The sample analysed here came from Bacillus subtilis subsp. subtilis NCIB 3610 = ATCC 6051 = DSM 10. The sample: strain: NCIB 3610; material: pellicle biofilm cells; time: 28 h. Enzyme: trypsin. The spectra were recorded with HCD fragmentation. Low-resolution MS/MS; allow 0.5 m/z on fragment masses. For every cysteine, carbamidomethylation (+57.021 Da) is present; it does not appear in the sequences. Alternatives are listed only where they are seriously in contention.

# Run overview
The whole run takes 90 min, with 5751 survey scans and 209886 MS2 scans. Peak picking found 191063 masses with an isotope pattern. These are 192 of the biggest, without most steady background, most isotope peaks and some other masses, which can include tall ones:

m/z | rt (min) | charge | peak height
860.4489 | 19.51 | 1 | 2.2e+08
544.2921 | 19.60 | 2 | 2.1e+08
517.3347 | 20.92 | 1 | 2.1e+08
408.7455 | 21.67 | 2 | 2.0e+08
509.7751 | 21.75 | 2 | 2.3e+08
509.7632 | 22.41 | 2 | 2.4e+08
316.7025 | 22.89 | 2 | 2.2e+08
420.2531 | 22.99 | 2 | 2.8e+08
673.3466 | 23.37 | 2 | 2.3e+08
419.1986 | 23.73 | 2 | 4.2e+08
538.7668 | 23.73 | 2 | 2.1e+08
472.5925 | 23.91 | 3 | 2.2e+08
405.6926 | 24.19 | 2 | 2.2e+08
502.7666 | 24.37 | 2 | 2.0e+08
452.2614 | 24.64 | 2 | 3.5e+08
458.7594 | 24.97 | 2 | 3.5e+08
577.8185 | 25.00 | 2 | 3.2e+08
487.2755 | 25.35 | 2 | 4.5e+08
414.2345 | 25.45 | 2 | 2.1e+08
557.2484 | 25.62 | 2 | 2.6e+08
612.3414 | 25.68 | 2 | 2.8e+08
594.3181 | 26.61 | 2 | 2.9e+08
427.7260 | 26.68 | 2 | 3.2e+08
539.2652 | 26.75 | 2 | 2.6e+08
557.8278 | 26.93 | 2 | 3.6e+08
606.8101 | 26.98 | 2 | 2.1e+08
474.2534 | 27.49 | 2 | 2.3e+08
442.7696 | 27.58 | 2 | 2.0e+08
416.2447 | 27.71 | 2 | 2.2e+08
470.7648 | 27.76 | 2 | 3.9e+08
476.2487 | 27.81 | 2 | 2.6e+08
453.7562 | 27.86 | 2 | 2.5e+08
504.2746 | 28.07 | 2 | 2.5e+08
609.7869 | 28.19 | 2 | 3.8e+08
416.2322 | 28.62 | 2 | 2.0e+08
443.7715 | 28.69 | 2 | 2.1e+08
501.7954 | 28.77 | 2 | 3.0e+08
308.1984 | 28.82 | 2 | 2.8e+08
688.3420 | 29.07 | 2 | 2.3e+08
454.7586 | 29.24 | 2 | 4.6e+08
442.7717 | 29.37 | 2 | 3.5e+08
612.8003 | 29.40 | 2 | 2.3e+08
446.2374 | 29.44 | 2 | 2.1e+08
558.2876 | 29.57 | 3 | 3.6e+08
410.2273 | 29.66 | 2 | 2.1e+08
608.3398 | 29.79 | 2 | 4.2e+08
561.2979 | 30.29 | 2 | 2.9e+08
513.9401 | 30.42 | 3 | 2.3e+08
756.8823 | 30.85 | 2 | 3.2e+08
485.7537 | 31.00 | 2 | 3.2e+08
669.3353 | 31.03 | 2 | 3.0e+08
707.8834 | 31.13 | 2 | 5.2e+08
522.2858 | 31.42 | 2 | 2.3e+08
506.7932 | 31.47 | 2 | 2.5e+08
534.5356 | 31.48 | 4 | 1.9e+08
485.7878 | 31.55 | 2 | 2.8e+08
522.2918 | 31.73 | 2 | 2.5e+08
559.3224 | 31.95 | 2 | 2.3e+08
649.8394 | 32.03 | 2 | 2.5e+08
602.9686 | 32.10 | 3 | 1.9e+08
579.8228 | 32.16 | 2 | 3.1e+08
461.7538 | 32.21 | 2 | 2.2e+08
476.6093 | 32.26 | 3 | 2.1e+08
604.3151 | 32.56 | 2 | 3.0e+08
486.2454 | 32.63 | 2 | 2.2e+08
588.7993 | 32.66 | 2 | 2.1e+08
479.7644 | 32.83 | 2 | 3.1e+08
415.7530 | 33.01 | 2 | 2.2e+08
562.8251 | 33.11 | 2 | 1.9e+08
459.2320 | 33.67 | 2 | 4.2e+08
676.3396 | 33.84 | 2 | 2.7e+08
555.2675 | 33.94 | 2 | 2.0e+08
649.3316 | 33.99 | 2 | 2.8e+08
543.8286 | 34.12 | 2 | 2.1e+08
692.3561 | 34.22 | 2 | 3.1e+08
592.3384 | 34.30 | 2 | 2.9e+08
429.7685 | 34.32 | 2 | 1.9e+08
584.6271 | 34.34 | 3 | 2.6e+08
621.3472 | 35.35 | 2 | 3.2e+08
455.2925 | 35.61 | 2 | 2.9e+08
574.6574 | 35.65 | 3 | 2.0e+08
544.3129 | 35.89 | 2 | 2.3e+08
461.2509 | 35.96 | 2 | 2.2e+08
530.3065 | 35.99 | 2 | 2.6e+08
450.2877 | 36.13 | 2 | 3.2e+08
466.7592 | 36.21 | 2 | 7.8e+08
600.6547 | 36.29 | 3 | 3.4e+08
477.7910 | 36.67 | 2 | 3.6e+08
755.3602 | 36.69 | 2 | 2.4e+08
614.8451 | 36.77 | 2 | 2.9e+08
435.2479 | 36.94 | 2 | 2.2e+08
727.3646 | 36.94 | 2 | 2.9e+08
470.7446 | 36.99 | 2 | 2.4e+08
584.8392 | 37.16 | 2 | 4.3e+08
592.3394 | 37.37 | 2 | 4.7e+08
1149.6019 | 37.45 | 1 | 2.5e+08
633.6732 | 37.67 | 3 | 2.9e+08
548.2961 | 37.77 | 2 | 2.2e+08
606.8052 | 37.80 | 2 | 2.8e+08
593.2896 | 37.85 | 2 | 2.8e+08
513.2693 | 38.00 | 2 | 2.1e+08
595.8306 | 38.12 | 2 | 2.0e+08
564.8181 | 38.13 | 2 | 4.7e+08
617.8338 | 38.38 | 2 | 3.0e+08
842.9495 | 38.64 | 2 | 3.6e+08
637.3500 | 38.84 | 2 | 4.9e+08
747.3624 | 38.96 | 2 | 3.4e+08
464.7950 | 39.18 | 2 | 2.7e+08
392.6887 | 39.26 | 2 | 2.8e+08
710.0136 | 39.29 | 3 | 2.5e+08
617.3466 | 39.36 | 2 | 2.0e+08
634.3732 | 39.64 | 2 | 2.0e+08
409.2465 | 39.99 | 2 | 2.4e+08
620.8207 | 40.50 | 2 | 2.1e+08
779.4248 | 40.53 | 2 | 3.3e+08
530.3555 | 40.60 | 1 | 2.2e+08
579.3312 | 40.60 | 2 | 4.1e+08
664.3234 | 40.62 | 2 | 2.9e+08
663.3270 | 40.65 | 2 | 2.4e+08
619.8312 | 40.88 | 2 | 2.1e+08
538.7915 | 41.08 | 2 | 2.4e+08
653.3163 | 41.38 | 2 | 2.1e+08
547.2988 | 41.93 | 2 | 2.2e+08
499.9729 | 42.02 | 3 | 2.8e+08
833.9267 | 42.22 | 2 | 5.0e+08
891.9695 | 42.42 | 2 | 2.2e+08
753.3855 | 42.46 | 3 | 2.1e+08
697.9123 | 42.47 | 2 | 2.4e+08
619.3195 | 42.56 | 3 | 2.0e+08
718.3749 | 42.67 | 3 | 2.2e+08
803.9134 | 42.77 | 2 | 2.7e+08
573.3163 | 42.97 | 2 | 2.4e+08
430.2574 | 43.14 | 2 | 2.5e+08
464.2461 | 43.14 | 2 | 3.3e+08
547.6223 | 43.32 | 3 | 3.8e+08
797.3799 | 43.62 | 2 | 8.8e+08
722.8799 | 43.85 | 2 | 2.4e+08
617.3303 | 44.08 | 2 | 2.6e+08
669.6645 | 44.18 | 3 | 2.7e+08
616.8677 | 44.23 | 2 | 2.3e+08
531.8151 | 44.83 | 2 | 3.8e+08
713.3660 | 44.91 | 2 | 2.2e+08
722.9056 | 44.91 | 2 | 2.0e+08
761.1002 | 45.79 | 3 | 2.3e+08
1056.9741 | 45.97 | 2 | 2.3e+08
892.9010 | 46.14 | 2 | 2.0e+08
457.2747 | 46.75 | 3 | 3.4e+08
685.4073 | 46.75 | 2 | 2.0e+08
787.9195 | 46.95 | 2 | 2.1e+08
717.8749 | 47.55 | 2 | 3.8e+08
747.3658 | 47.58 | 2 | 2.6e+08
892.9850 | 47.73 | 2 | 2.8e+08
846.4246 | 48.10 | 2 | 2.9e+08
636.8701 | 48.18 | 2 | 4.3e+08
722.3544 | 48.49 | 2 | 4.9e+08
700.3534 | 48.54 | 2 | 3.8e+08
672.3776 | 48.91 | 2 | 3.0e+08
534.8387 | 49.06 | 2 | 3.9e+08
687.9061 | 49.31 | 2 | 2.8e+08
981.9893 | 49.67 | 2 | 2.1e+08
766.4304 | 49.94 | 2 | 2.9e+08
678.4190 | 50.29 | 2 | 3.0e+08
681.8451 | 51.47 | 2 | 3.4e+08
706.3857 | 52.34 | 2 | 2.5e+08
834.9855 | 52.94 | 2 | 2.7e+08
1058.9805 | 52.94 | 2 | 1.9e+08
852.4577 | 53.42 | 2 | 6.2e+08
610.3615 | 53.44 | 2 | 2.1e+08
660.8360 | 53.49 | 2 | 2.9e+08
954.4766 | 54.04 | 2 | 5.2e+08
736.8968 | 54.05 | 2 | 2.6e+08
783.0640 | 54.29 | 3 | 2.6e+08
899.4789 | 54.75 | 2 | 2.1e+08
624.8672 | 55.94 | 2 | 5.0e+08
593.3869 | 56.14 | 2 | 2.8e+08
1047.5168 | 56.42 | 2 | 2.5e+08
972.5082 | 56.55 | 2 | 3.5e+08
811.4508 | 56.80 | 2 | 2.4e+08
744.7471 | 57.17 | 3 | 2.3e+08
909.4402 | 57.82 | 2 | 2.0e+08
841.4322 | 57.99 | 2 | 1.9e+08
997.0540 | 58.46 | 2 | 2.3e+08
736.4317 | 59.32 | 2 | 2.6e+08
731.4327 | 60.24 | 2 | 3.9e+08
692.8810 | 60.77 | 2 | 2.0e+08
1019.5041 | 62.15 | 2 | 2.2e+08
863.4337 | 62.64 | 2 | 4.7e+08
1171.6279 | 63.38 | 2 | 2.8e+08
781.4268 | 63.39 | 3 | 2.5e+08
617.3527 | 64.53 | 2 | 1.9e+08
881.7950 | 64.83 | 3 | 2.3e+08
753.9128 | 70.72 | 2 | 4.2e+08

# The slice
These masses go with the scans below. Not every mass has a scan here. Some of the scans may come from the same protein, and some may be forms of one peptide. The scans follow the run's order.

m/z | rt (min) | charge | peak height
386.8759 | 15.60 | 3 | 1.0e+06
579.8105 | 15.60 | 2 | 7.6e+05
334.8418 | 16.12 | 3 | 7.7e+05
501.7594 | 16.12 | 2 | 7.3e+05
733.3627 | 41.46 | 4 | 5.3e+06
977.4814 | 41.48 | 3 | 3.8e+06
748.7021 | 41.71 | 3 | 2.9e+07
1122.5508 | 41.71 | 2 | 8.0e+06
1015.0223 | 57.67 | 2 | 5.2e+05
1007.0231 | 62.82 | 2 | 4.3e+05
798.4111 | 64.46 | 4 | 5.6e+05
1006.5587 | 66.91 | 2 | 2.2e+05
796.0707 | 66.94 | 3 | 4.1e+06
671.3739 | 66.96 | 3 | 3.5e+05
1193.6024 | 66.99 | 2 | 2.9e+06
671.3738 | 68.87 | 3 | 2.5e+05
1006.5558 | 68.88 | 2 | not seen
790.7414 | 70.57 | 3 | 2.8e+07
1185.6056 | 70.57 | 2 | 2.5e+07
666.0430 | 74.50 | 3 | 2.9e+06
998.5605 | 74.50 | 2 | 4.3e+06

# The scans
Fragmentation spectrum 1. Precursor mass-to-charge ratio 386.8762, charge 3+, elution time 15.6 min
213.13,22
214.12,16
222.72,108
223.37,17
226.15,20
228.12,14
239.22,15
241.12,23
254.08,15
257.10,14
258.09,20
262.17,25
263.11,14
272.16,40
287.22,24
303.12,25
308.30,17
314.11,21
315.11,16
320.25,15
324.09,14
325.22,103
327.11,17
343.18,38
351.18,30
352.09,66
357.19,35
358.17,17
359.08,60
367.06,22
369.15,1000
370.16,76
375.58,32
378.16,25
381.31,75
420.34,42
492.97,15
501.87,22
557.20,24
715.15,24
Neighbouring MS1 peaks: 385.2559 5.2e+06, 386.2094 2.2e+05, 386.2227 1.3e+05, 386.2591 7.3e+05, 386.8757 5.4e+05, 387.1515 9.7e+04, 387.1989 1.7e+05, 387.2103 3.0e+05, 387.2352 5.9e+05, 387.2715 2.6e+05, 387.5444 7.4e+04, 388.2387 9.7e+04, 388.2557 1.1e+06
Matches:
1) YRHEELRR: 0.99
Peak annotations:
213.13,22 <unassigned>
214.12,16 <unassigned>
222.72,108 <y3++>
223.37,17 <unassigned>
226.15,20 <unassigned>
228.12,14 <unassigned>
239.22,15 <unassigned>
241.12,23 <unassigned>
254.08,15 <unassigned>
257.10,14 <unassigned>
258.09,20 <unassigned>
262.17,25 <unassigned>
263.11,14 <unassigned>
272.16,40 <unassigned>
287.22,24 <y4++>
303.12,25 <b2-NH3+>
308.30,17 <unassigned>
314.11,21 <unassigned>
315.11,16 <unassigned>
320.25,15 <unassigned>
324.09,14 <unassigned>
325.22,103 <unassigned>
327.11,17 <unassigned>
343.18,38 <unassigned>
351.18,30 <unassigned>
352.09,66 <unassigned>
357.19,35 <unassigned>
358.17,17 <unassigned>
359.08,60 <unassigned>
367.06,22 <unassigned>
369.15,1000 <unassigned>
370.16,76 <unassigned>
375.58,32 <unassigned>
378.16,25 <unassigned>
381.31,75 <unassigned>
420.34,42 <y6++>
492.97,15 <unassigned>
501.87,22 <unassigned>
557.20,24 <unassigned>
715.15,24 <unassigned>

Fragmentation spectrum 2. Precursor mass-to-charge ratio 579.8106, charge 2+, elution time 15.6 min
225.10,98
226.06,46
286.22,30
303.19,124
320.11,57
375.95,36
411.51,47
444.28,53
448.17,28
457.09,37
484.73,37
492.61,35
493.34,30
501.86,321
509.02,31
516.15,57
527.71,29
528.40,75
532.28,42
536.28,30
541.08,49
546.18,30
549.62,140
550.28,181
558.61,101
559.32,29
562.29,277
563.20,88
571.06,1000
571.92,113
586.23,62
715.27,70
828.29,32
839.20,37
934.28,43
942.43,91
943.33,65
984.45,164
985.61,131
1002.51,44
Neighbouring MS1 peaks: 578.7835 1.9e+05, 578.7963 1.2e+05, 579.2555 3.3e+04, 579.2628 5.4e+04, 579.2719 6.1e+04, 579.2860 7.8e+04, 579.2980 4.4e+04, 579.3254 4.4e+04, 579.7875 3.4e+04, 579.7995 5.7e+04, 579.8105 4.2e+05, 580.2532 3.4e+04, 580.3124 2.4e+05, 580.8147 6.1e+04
Matches:
1) YRHEELRR: 0.98
Peak annotations:
225.10,98 <unassigned>
226.06,46 <unassigned>
286.22,30 <unassigned>
303.19,124 <b2-NH3+>
320.11,57 <b2+>
375.95,36 <unassigned>
411.51,47 <unassigned>
444.28,53 <y3+>
448.17,28 <unassigned>
457.09,37 <b3+>
484.73,37 <unassigned>
492.61,35 <unassigned>
493.34,30 <unassigned>
501.86,321 <unassigned>
509.02,31 <unassigned>
516.15,57 <unassigned>
527.71,29 <unassigned>
528.40,75 <unassigned>
532.28,42 <unassigned>
536.28,30 <unassigned>
541.08,49 <unassigned>
546.18,30 <unassigned>
549.62,140 <unassigned>
550.28,181 <unassigned>
558.61,101 <unassigned>
559.32,29 <unassigned>
562.29,277 <unassigned>
563.20,88 <unassigned>
571.06,1000 <precursor-H2O++>
571.92,113 <unassigned>
586.23,62 <b4+>
715.27,70 <b5+>
828.29,32 <b6+>
839.20,37 <unassigned>
934.28,43 <unassigned>
942.43,91 <unassigned>
943.33,65 <unassigned>
984.45,164 <b7+>
985.61,131 <b7+ isotope>
1002.51,44 <unassigned>

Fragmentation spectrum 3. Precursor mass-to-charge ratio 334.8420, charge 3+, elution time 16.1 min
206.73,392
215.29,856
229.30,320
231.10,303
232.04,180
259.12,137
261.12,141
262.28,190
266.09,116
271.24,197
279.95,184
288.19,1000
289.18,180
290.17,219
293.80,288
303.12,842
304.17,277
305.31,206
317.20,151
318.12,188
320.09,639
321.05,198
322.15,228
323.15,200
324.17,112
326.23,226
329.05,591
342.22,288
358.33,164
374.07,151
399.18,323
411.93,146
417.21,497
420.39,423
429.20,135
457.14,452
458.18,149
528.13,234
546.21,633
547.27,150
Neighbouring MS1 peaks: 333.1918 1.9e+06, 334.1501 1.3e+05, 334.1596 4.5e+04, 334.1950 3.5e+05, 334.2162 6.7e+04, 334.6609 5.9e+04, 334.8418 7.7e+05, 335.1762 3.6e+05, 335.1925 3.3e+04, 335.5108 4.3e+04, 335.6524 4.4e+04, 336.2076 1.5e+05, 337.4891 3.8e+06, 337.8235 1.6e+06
Relative to scan 2, this peptide measures about 156.10 Da lighter. Shared peaks include scan 2's b2+ and b3+. Moved by the same mass: that scan's y3+ to 288.19 (y2+ here).
Matches:
1) YRHEELR: 0.99
Peak annotations:
206.73,392 <unassigned>
215.29,856 <unassigned>
229.30,320 <b3++>
231.10,303 <unassigned>
232.04,180 <unassigned>
259.12,137 <unassigned>
261.12,141 <unassigned>
262.28,190 <unassigned>
266.09,116 <unassigned>
271.24,197 <unassigned>
279.95,184 <unassigned>
288.19,1000 <y2+>
289.18,180 <unassigned>
290.17,219 <unassigned>
293.80,288 <b4++>
303.12,842 <b2-NH3+>
304.17,277 <unassigned>
305.31,206 <unassigned>
317.20,151 <unassigned>
318.12,188 <unassigned>
320.09,639 <b2+>
321.05,198 <unassigned>
322.15,228 <unassigned>
323.15,200 <unassigned>
324.17,112 <unassigned>
326.23,226 <unassigned>
329.05,591 <precursor-H2O+++>
342.22,288 <y5++>
358.33,164 <b5++>
374.07,151 <unassigned>
399.18,323 <unassigned>
411.93,146 <unassigned>
417.21,497 <y3+>
420.39,423 <y6++>
429.20,135 <a3+>
457.14,452 <b3+>
458.18,149 <b3+ isotope>
528.13,234 <unassigned>
546.21,633 <y4+>
547.27,150 <y4+ isotope>

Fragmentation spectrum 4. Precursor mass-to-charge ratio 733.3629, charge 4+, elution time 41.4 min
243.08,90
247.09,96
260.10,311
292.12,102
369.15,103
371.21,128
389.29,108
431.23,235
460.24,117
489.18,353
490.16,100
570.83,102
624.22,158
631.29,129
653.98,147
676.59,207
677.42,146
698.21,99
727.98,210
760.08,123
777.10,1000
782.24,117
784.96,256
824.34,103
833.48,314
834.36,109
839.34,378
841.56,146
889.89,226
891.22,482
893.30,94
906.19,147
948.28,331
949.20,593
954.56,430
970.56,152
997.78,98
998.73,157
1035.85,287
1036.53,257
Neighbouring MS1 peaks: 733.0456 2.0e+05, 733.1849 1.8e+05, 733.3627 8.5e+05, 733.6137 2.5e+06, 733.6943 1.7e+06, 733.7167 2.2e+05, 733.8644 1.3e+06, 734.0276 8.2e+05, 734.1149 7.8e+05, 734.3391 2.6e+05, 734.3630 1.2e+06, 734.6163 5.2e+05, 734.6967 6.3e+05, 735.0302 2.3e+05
Matches:
1) GTTHNLSAGPVDDLSINVYDRTDGSGLR: 0.90
Peak annotations:
243.08,90 <unassigned>
247.09,96 <unassigned>
260.10,311 <b3+>
292.12,102 <unassigned>
369.15,103 <a4+>
371.21,128 <unassigned>
389.29,108 <unassigned>
431.23,235 <y8++>
460.24,117 <unassigned>
489.18,353 <y5+>
490.16,100 <y5+ isotope>
570.83,102 <unassigned>
624.22,158 <b6+>
631.29,129 <unassigned>
653.98,147 <unassigned>
676.59,207 <unassigned>
677.42,146 <unassigned>
698.21,99 <y19+++>
727.98,210 <unassigned>
760.08,123 <unassigned>
777.10,1000 <y14++>
782.24,117 <b8+>
784.96,256 <unassigned>
824.34,103 <y15-H2O++>
833.48,314 <y15++>
834.36,109 <unassigned>
839.34,378 <b9+>
841.56,146 <unassigned>
889.89,226 <unassigned>
891.22,482 <y16++ or y25+++>
893.30,94 <unassigned>
906.19,147 <unassigned>
948.28,331 <y17++>
949.20,593 <unassigned>
954.56,430 <unassigned>
970.56,152 <unassigned>
997.78,98 <unassigned>
998.73,157 <unassigned>
1035.85,287 <b20++>
1036.53,257 <unassigned>

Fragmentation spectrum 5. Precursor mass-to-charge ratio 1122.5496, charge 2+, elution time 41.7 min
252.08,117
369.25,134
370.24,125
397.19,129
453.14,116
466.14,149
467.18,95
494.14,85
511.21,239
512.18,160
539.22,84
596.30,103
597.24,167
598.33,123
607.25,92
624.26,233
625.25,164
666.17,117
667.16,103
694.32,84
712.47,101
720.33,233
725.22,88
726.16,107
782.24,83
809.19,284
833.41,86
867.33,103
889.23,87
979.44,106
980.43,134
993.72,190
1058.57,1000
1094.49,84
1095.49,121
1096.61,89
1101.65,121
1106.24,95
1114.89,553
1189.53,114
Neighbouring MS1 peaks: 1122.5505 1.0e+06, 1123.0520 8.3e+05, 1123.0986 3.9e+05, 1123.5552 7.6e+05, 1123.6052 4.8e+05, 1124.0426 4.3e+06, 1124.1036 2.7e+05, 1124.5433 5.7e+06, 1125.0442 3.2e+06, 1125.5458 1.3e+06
Matches:
1) GTTHNLSAGPVDDLSINVYDR: 0.90
Peak annotations:
252.08,117 <unassigned>
369.25,134 <unassigned>
370.24,125 <unassigned>
397.19,129 <b4+>
453.14,116 <y3+>
466.14,149 <unassigned>
467.18,95 <unassigned>
494.14,85 <b5-NH3+>
511.21,239 <b5+>
512.18,160 <unassigned>
539.22,84 <unassigned>
596.30,103 <a6+>
597.24,167 <unassigned>
598.33,123 <unassigned>
607.25,92 <b6-NH3+>
624.26,233 <b6+>
625.25,164 <unassigned>
666.17,117 <y5+>
667.16,103 <unassigned>
694.32,84 <b7-NH3+ or y12-H2O++>
712.47,101 <unassigned>
720.33,233 <unassigned>
725.22,88 <unassigned>
726.16,107 <unassigned>
782.24,83 <b8+>
809.19,284 <unassigned>
833.41,86 <unassigned>
867.33,103 <y16++>
889.23,87 <unassigned>
979.44,106 <y8+>
980.43,134 <unassigned>
993.72,190 <unassigned>
1058.57,1000 <unassigned>
1094.49,84 <y9+>
1095.49,121 <unassigned>
1096.61,89 <unassigned>
1101.65,121 <unassigned>
1106.24,95 <unassigned>
1114.89,553 <unassigned>
1189.53,114 <unassigned>

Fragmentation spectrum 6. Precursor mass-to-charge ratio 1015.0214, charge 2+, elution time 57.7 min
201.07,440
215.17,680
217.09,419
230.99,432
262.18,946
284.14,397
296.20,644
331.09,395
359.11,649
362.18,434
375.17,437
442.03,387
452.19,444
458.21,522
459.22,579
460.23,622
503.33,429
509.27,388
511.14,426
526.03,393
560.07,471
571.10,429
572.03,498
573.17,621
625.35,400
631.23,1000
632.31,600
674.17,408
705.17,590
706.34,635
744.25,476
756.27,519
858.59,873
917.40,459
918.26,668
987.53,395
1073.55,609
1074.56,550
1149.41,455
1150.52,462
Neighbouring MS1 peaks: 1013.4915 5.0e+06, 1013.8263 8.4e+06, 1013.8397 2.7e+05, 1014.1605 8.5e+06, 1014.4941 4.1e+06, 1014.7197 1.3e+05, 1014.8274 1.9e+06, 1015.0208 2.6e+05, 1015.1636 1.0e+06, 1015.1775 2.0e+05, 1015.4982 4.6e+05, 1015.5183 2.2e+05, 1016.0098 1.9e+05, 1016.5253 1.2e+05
Matches:
1) LTVSSSM(+15.99)SFSELIQQISR: 0.90
Peak annotations:
201.07,440 <unassigned>
215.17,680 <b2+>
217.09,419 <unassigned>
230.99,432 <unassigned>
262.18,946 <y2+>
284.14,397 <unassigned>
296.20,644 <b3-H2O+>
331.09,395 <unassigned>
359.11,649 <unassigned>
362.18,434 <unassigned>
375.17,437 <y3+>
442.03,387 <unassigned>
452.19,444 <unassigned>
458.21,522 <unassigned>
459.22,579 <unassigned>
460.23,622 <unassigned>
503.33,429 <y4+>
509.27,388 <unassigned>
511.14,426 <unassigned>
526.03,393 <unassigned>
560.07,471 <unassigned>
571.10,429 <unassigned>
572.03,498 <unassigned>
573.17,621 <unassigned>
625.35,400 <unassigned>
631.23,1000 <y5+>
632.31,600 <unassigned>
674.17,408 <unassigned>
705.17,590 <unassigned>
706.34,635 <unassigned>
744.25,476 <y6+>
756.27,519 <unassigned>
858.59,873 <y15++>
917.40,459 <unassigned>
918.26,668 <unassigned>
987.53,395 <unassigned>
1073.55,609 <y9+>
1074.56,550 <unassigned>
1149.41,455 <unassigned>
1150.52,462 <unassigned>

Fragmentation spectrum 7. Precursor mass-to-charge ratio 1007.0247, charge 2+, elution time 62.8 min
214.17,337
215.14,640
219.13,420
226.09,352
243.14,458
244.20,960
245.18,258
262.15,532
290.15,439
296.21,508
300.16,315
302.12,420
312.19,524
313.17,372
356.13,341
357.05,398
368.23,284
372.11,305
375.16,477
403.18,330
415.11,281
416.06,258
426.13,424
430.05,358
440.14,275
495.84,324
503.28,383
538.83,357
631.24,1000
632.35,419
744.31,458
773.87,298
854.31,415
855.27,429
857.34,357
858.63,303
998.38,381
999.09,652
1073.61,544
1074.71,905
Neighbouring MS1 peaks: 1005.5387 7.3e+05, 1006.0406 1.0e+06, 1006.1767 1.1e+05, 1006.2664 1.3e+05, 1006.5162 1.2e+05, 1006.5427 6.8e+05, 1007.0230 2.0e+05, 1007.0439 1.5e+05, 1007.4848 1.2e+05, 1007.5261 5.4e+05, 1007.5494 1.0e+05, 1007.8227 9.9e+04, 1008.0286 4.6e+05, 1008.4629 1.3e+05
Against scan 6, the neutral mass is about 15.99 Da lighter. Shared peaks include scan 6's b2+, y2+, y3+, y4+, y5+, y6+ and y9+.
Matches:
1) LTVSSSMSFSELIQQISR: 0.90
Peak annotations:
214.17,337 <unassigned>
215.14,640 <b2+>
219.13,420 <unassigned>
226.09,352 <unassigned>
243.14,458 <unassigned>
244.20,960 <unassigned>
245.18,258 <unassigned>
262.15,532 <y2+>
290.15,439 <unassigned>
296.21,508 <b3-H2O+>
300.16,315 <unassigned>
302.12,420 <unassigned>
312.19,524 <unassigned>
313.17,372 <unassigned>
356.13,341 <unassigned>
357.05,398 <unassigned>
368.23,284 <unassigned>
372.11,305 <unassigned>
375.16,477 <y3+>
403.18,330 <unassigned>
415.11,281 <unassigned>
416.06,258 <unassigned>
426.13,424 <unassigned>
430.05,358 <unassigned>
440.14,275 <unassigned>
495.84,324 <unassigned>
503.28,383 <y4+>
538.83,357 <unassigned>
631.24,1000 <y5+>
632.35,419 <y5+ isotope>
744.31,458 <y6+>
773.87,298 <unassigned>
854.31,415 <unassigned>
855.27,429 <unassigned>
857.34,357 <unassigned>
858.63,303 <unassigned>
998.38,381 <precursor-H2O++>
999.09,652 <unassigned>
1073.61,544 <y9+>
1074.71,905 <unassigned>

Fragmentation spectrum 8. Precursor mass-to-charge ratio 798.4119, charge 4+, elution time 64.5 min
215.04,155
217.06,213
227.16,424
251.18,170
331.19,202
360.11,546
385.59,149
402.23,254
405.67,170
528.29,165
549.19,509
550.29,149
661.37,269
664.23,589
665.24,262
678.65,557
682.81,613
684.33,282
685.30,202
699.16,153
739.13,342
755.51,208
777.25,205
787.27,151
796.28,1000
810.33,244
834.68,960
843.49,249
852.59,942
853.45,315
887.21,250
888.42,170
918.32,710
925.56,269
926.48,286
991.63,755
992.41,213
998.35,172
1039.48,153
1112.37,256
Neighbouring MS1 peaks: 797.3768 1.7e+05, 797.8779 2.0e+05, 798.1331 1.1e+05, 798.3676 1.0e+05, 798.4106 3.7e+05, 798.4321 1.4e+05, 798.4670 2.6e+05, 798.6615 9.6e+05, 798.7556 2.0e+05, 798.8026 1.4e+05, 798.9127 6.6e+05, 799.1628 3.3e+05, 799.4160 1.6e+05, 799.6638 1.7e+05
Matches:
1) LIGEN(+0.98)HRLFGPQINLMPFDYGLDFAGVR: 0.75
2) LIGENHRLFGPQ(+0.98)INLMPFDYGLDFAGVR: 0.15
Too few site-determining ions to place the modification firmly.
Peak annotations for the leading candidate:
215.04,155 <unassigned>
217.06,213 <unassigned>
227.16,424 <b2+>
251.18,170 <unassigned>
331.19,202 <y3+>
360.11,546 <unassigned>
385.59,149 <unassigned>
402.23,254 <y4+>
405.67,170 <unassigned>
528.29,165 <b5+>
549.19,509 <y5+>
550.29,149 <y5+ isotope>
661.37,269 <unassigned>
664.23,589 <y6+>
665.24,262 <unassigned>
678.65,557 <unassigned>
682.81,613 <b12++>
684.33,282 <unassigned>
685.30,202 <unassigned>
699.16,153 <unassigned>
739.13,342 <b13++>
755.51,208 <unassigned>
777.25,205 <y7+>
787.27,151 <unassigned>
796.28,1000 <b14++>
810.33,244 <unassigned>
834.68,960 <unassigned>
843.49,249 <b15-H2O++ or b22+++>
852.59,942 <b15++>
853.45,315 <unassigned>
887.21,250 <unassigned>
888.42,170 <unassigned>
918.32,710 <b16++>
925.56,269 <unassigned>
926.48,286 <unassigned>
991.63,755 <unassigned>
992.41,213 <unassigned>
998.35,172 <unassigned>
1039.48,153 <unassigned>
1112.37,256 <y10+>

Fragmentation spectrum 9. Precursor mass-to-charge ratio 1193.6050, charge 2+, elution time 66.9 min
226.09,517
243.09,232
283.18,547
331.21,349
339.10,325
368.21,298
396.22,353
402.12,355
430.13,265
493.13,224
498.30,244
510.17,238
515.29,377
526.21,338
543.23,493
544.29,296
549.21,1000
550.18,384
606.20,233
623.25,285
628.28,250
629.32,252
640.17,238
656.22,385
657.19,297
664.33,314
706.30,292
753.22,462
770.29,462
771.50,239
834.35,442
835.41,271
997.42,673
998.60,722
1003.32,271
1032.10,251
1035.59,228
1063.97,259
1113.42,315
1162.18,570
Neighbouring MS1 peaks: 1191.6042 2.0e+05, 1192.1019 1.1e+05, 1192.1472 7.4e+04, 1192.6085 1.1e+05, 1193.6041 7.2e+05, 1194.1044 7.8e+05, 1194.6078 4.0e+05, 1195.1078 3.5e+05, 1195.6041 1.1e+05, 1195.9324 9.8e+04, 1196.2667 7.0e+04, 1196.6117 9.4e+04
Matches:
1) LFGPQINLM(+15.99)PFDYGLDFAGVR: 0.99
Peak annotations:
226.09,517 <unassigned>
243.09,232 <b2-H2O+>
283.18,547 <unassigned>
331.21,349 <y3+>
339.10,325 <unassigned>
368.21,298 <unassigned>
396.22,353 <unassigned>
402.12,355 <y4+>
430.13,265 <unassigned>
493.13,224 <unassigned>
498.30,244 <unassigned>
510.17,238 <unassigned>
515.29,377 <unassigned>
526.21,338 <b5-NH3+>
543.23,493 <b5+>
544.29,296 <unassigned>
549.21,1000 <y5+>
550.18,384 <y5+ isotope>
606.20,233 <unassigned>
623.25,285 <unassigned>
628.28,250 <a6+>
629.32,252 <unassigned>
640.17,238 <unassigned>
656.22,385 <b6+>
657.19,297 <unassigned>
664.33,314 <y6+>
706.30,292 <unassigned>
753.22,462 <b7-NH3+>
770.29,462 <b7+>
771.50,239 <unassigned>
834.35,442 <y8+>
835.41,271 <y8+ isotope>
997.42,673 <y9+>
998.60,722 <unassigned>
1003.32,271 <unassigned>
1032.10,251 <unassigned>
1035.59,228 <unassigned>
1063.97,259 <y19++>
1113.42,315 <unassigned>
1162.18,570 <unassigned>

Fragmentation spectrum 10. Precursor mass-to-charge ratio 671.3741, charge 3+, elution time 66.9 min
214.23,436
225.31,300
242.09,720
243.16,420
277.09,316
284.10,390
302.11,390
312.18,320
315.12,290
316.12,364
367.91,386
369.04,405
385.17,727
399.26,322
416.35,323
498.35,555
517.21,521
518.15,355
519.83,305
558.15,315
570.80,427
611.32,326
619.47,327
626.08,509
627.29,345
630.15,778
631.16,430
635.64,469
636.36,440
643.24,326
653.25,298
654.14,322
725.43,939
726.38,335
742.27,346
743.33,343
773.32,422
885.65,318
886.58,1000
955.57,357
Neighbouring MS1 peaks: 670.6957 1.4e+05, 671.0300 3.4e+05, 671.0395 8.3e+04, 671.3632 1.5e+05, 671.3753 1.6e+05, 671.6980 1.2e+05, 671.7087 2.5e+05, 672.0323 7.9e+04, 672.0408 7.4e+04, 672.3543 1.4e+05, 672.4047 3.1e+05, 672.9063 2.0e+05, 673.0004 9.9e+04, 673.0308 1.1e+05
Matches:
1) IGSASLNVPAM(+15.99)VMNLLPLR: 0.65
2) IGSASLNVPAMVM(+15.99)NLLPLR: 0.25
Too few site-determining ions to place the modification firmly.
Peak annotations for the leading candidate:
214.23,436 <unassigned>
225.31,300 <unassigned>
242.09,720 <unassigned>
243.16,420 <unassigned>
277.09,316 <unassigned>
284.10,390 <unassigned>
302.11,390 <unassigned>
312.18,320 <unassigned>
315.12,290 <unassigned>
316.12,364 <unassigned>
367.91,386 <unassigned>
369.04,405 <unassigned>
385.17,727 <y3+>
399.26,322 <unassigned>
416.35,323 <unassigned>
498.35,555 <y4+>
517.21,521 <unassigned>
518.15,355 <unassigned>
519.83,305 <unassigned>
558.15,315 <unassigned>
570.80,427 <unassigned>
611.32,326 <y5+>
619.47,327 <unassigned>
626.08,509 <unassigned>
627.29,345 <unassigned>
630.15,778 <unassigned>
631.16,430 <unassigned>
635.64,469 <unassigned>
636.36,440 <unassigned>
643.24,326 <b7+>
653.25,298 <unassigned>
654.14,322 <unassigned>
725.43,939 <y6+>
726.38,335 <y6+ isotope>
742.27,346 <y13++ or b8+>
743.33,343 <unassigned>
773.32,422 <unassigned>
885.65,318 <unassigned>
886.58,1000 <unassigned>
955.57,357 <y8+>

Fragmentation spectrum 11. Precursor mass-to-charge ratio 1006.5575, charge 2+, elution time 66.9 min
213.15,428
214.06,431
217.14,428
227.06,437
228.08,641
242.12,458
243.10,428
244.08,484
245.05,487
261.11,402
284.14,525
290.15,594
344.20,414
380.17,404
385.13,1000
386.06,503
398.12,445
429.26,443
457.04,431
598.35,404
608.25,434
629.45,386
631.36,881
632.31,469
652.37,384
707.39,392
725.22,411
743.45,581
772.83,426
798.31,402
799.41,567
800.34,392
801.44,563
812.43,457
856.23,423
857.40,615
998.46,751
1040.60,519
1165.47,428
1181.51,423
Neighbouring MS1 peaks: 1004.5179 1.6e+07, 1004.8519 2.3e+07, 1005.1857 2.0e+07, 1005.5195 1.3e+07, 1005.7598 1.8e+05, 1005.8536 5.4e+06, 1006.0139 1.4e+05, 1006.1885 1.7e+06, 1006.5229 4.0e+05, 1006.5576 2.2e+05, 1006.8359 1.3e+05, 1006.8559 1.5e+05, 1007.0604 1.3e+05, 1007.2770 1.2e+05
Matches:
1) IGSASLNVPAM(+15.99)VMNLLPLR: 0.55
2) IGSASLNVPAMVM(+15.99)NLLPLR: 0.05
Too few site-determining ions to place the modification firmly.
Peak annotations for the leading candidate:
213.15,428 <unassigned>
214.06,431 <unassigned>
217.14,428 <unassigned>
227.06,437 <unassigned>
228.08,641 <unassigned>
242.12,458 <unassigned>
243.10,428 <unassigned>
244.08,484 <unassigned>
245.05,487 <unassigned>
261.11,402 <unassigned>
284.14,525 <unassigned>
290.15,594 <unassigned>
344.20,414 <unassigned>
380.17,404 <unassigned>
385.13,1000 <y3+>
386.06,503 <unassigned>
398.12,445 <b5-H2O+>
429.26,443 <unassigned>
457.04,431 <unassigned>
598.35,404 <unassigned>
608.25,434 <unassigned>
629.45,386 <unassigned>
631.36,881 <unassigned>
632.31,469 <unassigned>
652.37,384 <unassigned>
707.39,392 <y6-H2O+>
725.22,411 <unassigned>
743.45,581 <unassigned>
772.83,426 <unassigned>
798.31,402 <unassigned>
799.41,567 <unassigned>
800.34,392 <unassigned>
801.44,563 <unassigned>
812.43,457 <unassigned>
856.23,423 <unassigned>
857.40,615 <unassigned>
998.46,751 <unassigned>
1040.60,519 <unassigned>
1165.47,428 <unassigned>
1181.51,423 <unassigned>

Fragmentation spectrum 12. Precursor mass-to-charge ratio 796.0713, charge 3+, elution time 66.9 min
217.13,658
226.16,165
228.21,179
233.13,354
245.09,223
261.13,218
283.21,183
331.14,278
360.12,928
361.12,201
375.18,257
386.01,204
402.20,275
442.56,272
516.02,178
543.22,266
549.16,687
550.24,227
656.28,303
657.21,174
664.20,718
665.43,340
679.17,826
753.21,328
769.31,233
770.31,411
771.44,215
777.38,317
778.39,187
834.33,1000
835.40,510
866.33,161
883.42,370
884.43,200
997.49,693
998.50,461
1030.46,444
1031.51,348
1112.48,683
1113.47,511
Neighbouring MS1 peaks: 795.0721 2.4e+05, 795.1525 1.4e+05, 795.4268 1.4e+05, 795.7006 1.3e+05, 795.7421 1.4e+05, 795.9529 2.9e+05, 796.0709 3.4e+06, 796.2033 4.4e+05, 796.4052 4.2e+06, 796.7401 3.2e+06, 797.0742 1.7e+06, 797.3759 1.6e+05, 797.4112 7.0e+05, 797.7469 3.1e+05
Same neutral mass as scan 9, in a different charge state and at about the same time. Recurring here: that scan's b6+, b7+, y3+, y4+, y5+, y6+, y8+ and y9+.
Matches:
1) LFGPQINLM(+15.99)PFDYGLDFAGVR: 0.99
Peak annotations:
217.13,658 <unassigned>
226.16,165 <unassigned>
228.21,179 <unassigned>
233.13,354 <a2+>
245.09,223 <unassigned>
261.13,218 <b2+>
283.21,183 <unassigned>
331.14,278 <y3+>
360.12,928 <unassigned>
361.12,201 <unassigned>
375.18,257 <unassigned>
386.01,204 <unassigned>
402.20,275 <y4+>
442.56,272 <unassigned>
516.02,178 <unassigned>
543.22,266 <b5+>
549.16,687 <y5+>
550.24,227 <y5+ isotope>
656.28,303 <b6+>
657.21,174 <unassigned>
664.20,718 <y6+>
665.43,340 <unassigned>
679.17,826 <y12++>
753.21,328 <unassigned>
769.31,233 <unassigned>
770.31,411 <b7+>
771.44,215 <b7+ isotope>
777.38,317 <y7+>
778.39,187 <y7+ isotope>
834.33,1000 <y8+>
835.40,510 <y8+ isotope>
866.33,161 <y15++ or b8-NH3+>
883.42,370 <b8+>
884.43,200 <b8+ isotope>
997.49,693 <y9+>
998.50,461 <y9+ isotope>
1030.46,444 <b9+>
1031.51,348 <b9+ isotope>
1112.48,683 <y10+>
1113.47,511 <y10+ isotope>

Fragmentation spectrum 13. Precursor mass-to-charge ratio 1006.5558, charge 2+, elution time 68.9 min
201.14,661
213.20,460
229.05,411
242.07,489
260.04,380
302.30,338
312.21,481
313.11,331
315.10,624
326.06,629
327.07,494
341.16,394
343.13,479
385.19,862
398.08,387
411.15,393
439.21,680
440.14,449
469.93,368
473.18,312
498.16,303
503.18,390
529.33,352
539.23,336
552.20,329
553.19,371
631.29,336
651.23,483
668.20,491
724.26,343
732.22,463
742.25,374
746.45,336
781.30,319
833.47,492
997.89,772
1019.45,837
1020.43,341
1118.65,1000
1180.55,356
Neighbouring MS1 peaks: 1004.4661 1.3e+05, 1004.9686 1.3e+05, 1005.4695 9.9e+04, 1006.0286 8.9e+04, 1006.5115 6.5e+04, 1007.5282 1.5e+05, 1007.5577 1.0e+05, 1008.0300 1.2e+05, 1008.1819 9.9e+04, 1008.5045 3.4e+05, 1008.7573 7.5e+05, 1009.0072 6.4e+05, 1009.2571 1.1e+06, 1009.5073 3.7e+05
Matches:
1) IGSASLNVPAMVM(+15.99)NLLPLR: 0.60
2) IGSASLNVPAM(+15.99)VMNLLPLR: 0.30
Too few site-determining ions to place the modification firmly.
Peak annotations for the leading candidate:
201.14,661 <unassigned>
213.20,460 <unassigned>
229.05,411 <unassigned>
242.07,489 <unassigned>
260.04,380 <unassigned>
302.30,338 <unassigned>
312.21,481 <unassigned>
313.11,331 <unassigned>
315.10,624 <unassigned>
326.06,629 <unassigned>
327.07,494 <unassigned>
341.16,394 <unassigned>
343.13,479 <unassigned>
385.19,862 <y3+>
398.08,387 <unassigned>
411.15,393 <unassigned>
439.21,680 <unassigned>
440.14,449 <unassigned>
469.93,368 <unassigned>
473.18,312 <unassigned>
498.16,303 <y4+>
503.18,390 <unassigned>
529.33,352 <b6+>
539.23,336 <unassigned>
552.20,329 <unassigned>
553.19,371 <unassigned>
631.29,336 <unassigned>
651.23,483 <unassigned>
668.20,491 <unassigned>
724.26,343 <unassigned>
732.22,463 <unassigned>
742.25,374 <b8+ or y13++>
746.45,336 <unassigned>
781.30,319 <unassigned>
833.47,492 <unassigned>
997.89,772 <precursor-H2O++>
1019.45,837 <unassigned>
1020.43,341 <unassigned>
1118.65,1000 <unassigned>
1180.55,356 <unassigned>

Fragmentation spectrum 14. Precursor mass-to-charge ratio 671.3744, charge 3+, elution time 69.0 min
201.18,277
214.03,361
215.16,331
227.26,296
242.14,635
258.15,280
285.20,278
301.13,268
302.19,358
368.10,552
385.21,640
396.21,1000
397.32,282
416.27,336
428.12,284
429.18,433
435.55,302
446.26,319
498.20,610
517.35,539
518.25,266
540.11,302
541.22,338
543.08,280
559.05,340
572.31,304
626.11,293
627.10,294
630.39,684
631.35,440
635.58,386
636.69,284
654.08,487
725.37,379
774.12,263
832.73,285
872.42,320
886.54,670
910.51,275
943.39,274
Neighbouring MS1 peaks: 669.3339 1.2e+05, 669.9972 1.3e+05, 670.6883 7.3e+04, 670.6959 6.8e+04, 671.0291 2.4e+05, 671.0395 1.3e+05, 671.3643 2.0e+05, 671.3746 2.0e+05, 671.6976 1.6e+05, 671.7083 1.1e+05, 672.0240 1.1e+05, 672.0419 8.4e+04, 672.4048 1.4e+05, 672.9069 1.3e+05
Matches:
1) IGSASLNVPAMVM(+15.99)NLLPLR: 0.80
2) IGSASLNVPAM(+15.99)VMNLLPLR: 0.10
Too few site-determining ions to place the modification firmly.
Peak annotations for the leading candidate:
201.18,277 <unassigned>
214.03,361 <unassigned>
215.16,331 <unassigned>
227.26,296 <unassigned>
242.14,635 <unassigned>
258.15,280 <b3+>
285.20,278 <unassigned>
301.13,268 <a4+>
302.19,358 <unassigned>
368.10,552 <unassigned>
385.21,640 <y3+>
396.21,1000 <unassigned>
397.32,282 <unassigned>
416.27,336 <b5+>
428.12,284 <unassigned>
429.18,433 <unassigned>
435.55,302 <unassigned>
446.26,319 <unassigned>
498.20,610 <y4+>
517.35,539 <unassigned>
518.25,266 <unassigned>
540.11,302 <unassigned>
541.22,338 <unassigned>
543.08,280 <unassigned>
559.05,340 <unassigned>
572.31,304 <unassigned>
626.11,293 <unassigned>
627.10,294 <unassigned>
630.39,684 <unassigned>
631.35,440 <unassigned>
635.58,386 <unassigned>
636.69,284 <unassigned>
654.08,487 <unassigned>
725.37,379 <y6+>
774.12,263 <unassigned>
832.73,285 <unassigned>
872.42,320 <y7+>
886.54,670 <unassigned>
910.51,275 <b10+ or b18-H2O++>
943.39,274 <unassigned>

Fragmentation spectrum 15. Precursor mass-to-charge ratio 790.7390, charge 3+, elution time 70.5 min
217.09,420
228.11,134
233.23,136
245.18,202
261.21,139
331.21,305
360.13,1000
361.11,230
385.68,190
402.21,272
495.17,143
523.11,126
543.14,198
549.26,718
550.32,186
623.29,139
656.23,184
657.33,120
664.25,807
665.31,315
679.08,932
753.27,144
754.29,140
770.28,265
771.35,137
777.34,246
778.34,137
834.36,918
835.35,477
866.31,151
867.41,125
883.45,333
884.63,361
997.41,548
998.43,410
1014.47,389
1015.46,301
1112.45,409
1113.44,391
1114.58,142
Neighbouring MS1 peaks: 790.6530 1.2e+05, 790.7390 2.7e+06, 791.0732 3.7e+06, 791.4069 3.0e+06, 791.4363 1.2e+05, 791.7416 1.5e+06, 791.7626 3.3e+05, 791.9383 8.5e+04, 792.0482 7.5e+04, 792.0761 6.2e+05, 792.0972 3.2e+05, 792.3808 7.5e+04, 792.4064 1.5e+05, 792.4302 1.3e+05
Relative to scan 12, this peptide measures about 16.00 Da lighter. Recurring here: that scan's y4+, y5+, y6+, y7+, y8+, y9+, y10+ and y12++. Moved by the same mass: scan 12's b9+ to 1014.47.
Matches:
1) LFGPQINLMPFDYGLDFAGVR: 0.99
Peak annotations:
217.09,420 <unassigned>
228.11,134 <unassigned>
233.23,136 <unassigned>
245.18,202 <unassigned>
261.21,139 <b2+>
331.21,305 <y3+>
360.13,1000 <unassigned>
361.11,230 <unassigned>
385.68,190 <b7++>
402.21,272 <y4+>
495.17,143 <unassigned>
523.11,126 <unassigned>
543.14,198 <b5+>
549.26,718 <y5+>
550.32,186 <y5+ isotope>
623.29,139 <unassigned>
656.23,184 <b6+>
657.33,120 <unassigned>
664.25,807 <y6+>
665.31,315 <y6+ isotope>
679.08,932 <y12++>
753.27,144 <b7-NH3+>
754.29,140 <unassigned>
770.28,265 <b7+>
771.35,137 <b7+ isotope>
777.34,246 <y7+>
778.34,137 <y7+ isotope>
834.36,918 <y8+>
835.35,477 <y8+ isotope>
866.31,151 <b8-NH3+>
867.41,125 <unassigned>
883.45,333 <b8+>
884.63,361 <unassigned>
997.41,548 <y9+>
998.43,410 <y9+ isotope>
1014.47,389 <b9+>
1015.46,301 <b9+ isotope>
1112.45,409 <y10+>
1113.44,391 <unassigned>
1114.58,142 <unassigned>

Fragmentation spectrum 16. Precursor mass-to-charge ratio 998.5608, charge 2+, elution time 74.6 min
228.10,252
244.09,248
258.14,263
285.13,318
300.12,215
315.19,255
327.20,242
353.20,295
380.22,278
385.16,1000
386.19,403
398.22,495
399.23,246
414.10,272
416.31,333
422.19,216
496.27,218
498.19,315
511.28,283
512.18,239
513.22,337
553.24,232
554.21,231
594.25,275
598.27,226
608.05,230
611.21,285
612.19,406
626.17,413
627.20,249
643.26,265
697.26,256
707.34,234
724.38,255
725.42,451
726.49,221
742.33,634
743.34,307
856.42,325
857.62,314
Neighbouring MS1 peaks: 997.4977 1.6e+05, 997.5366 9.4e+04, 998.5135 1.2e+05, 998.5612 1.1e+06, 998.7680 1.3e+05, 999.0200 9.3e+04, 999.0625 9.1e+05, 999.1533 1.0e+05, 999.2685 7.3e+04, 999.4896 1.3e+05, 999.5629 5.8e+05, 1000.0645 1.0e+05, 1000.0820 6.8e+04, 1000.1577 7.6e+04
Matches:
1) IGSASLNVPAMVMNLLPLR: 0.99
Peak annotations:
228.10,252 <unassigned>
244.09,248 <unassigned>
258.14,263 <b3+>
285.13,318 <unassigned>
300.12,215 <unassigned>
315.19,255 <unassigned>
327.20,242 <unassigned>
353.20,295 <unassigned>
380.22,278 <unassigned>
385.16,1000 <y3+>
386.19,403 <unassigned>
398.22,495 <b5-H2O+>
399.23,246 <unassigned>
414.10,272 <unassigned>
416.31,333 <unassigned>
422.19,216 <unassigned>
496.27,218 <unassigned>
498.19,315 <y4+>
511.28,283 <b6-H2O+>
512.18,239 <unassigned>
513.22,337 <unassigned>
553.24,232 <unassigned>
554.21,231 <unassigned>
594.25,275 <unassigned>
598.27,226 <unassigned>
608.05,230 <unassigned>
611.21,285 <y5+>
612.19,406 <unassigned>
626.17,413 <b7-NH3+>
627.20,249 <unassigned>
643.26,265 <b7+>
697.26,256 <unassigned>
707.34,234 <y6-H2O+>
724.38,255 <b8-H2O+>
725.42,451 <y6+>
726.49,221 <y6+ isotope>
742.33,634 <b8+>
743.34,307 <b8+ isotope>
856.42,325 <y7+>
857.62,314 <unassigned>

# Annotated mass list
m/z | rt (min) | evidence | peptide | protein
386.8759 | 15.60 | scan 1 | YRHEELRR | dhbF
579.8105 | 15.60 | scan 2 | YRHEELRR | dhbF
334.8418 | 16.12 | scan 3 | YRHEELR | dhbF
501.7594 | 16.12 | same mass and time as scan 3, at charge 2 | YRHEELR | dhbF
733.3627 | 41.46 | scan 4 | GTTHNLSAGPVDDLSINVYDRTDGSGLR | dhbF
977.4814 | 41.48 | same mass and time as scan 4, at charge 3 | GTTHNLSAGPVDDLSINVYDRTDGSGLR | dhbF
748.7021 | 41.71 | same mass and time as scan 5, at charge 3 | GTTHNLSAGPVDDLSINVYDR | dhbF
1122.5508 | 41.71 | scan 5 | GTTHNLSAGPVDDLSINVYDR | dhbF
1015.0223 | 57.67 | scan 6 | LTVSSSM(+15.99)SFSELIQQISR | dhbF
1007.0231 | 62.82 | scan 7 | LTVSSSMSFSELIQQISR | dhbF
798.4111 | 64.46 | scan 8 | LIGEN(+0.98)HRLFGPQINLMPFDYGLDFAGVR (site uncertain) | dhbF
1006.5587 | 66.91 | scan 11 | IGSASLNVPAM(+15.99)VMNLLPLR (uncertain) | dhbF, if the peptide is right
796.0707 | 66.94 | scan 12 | LFGPQINLM(+15.99)PFDYGLDFAGVR | dhbF
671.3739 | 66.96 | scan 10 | IGSASLNVPAM(+15.99)VMNLLPLR (site uncertain) | dhbF
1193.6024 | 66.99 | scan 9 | LFGPQINLM(+15.99)PFDYGLDFAGVR | dhbF
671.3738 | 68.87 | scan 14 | IGSASLNVPAMVM(+15.99)NLLPLR (site uncertain) | dhbF
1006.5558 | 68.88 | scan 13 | IGSASLNVPAMVM(+15.99)NLLPLR (site uncertain) | dhbF
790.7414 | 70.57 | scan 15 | LFGPQINLMPFDYGLDFAGVR | dhbF
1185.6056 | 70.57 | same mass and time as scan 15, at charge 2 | LFGPQINLMPFDYGLDFAGVR | dhbF
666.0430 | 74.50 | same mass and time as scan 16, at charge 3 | IGSASLNVPAMVMNLLPLR | dhbF
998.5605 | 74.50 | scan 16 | IGSASLNVPAMVMNLLPLR | dhbF

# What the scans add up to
- Scans 1, 2, 3, 4, 5, 6, 7, 8, 9, 10, 12, 13, 14, 15 and 16: 8 peptides of Dimodular nonribosomal peptide synthase (dhbF, P45745). These scans cover residues 280-316, 327-334 and 338-393 of its 2378 residues. Scan 11 may belong here too.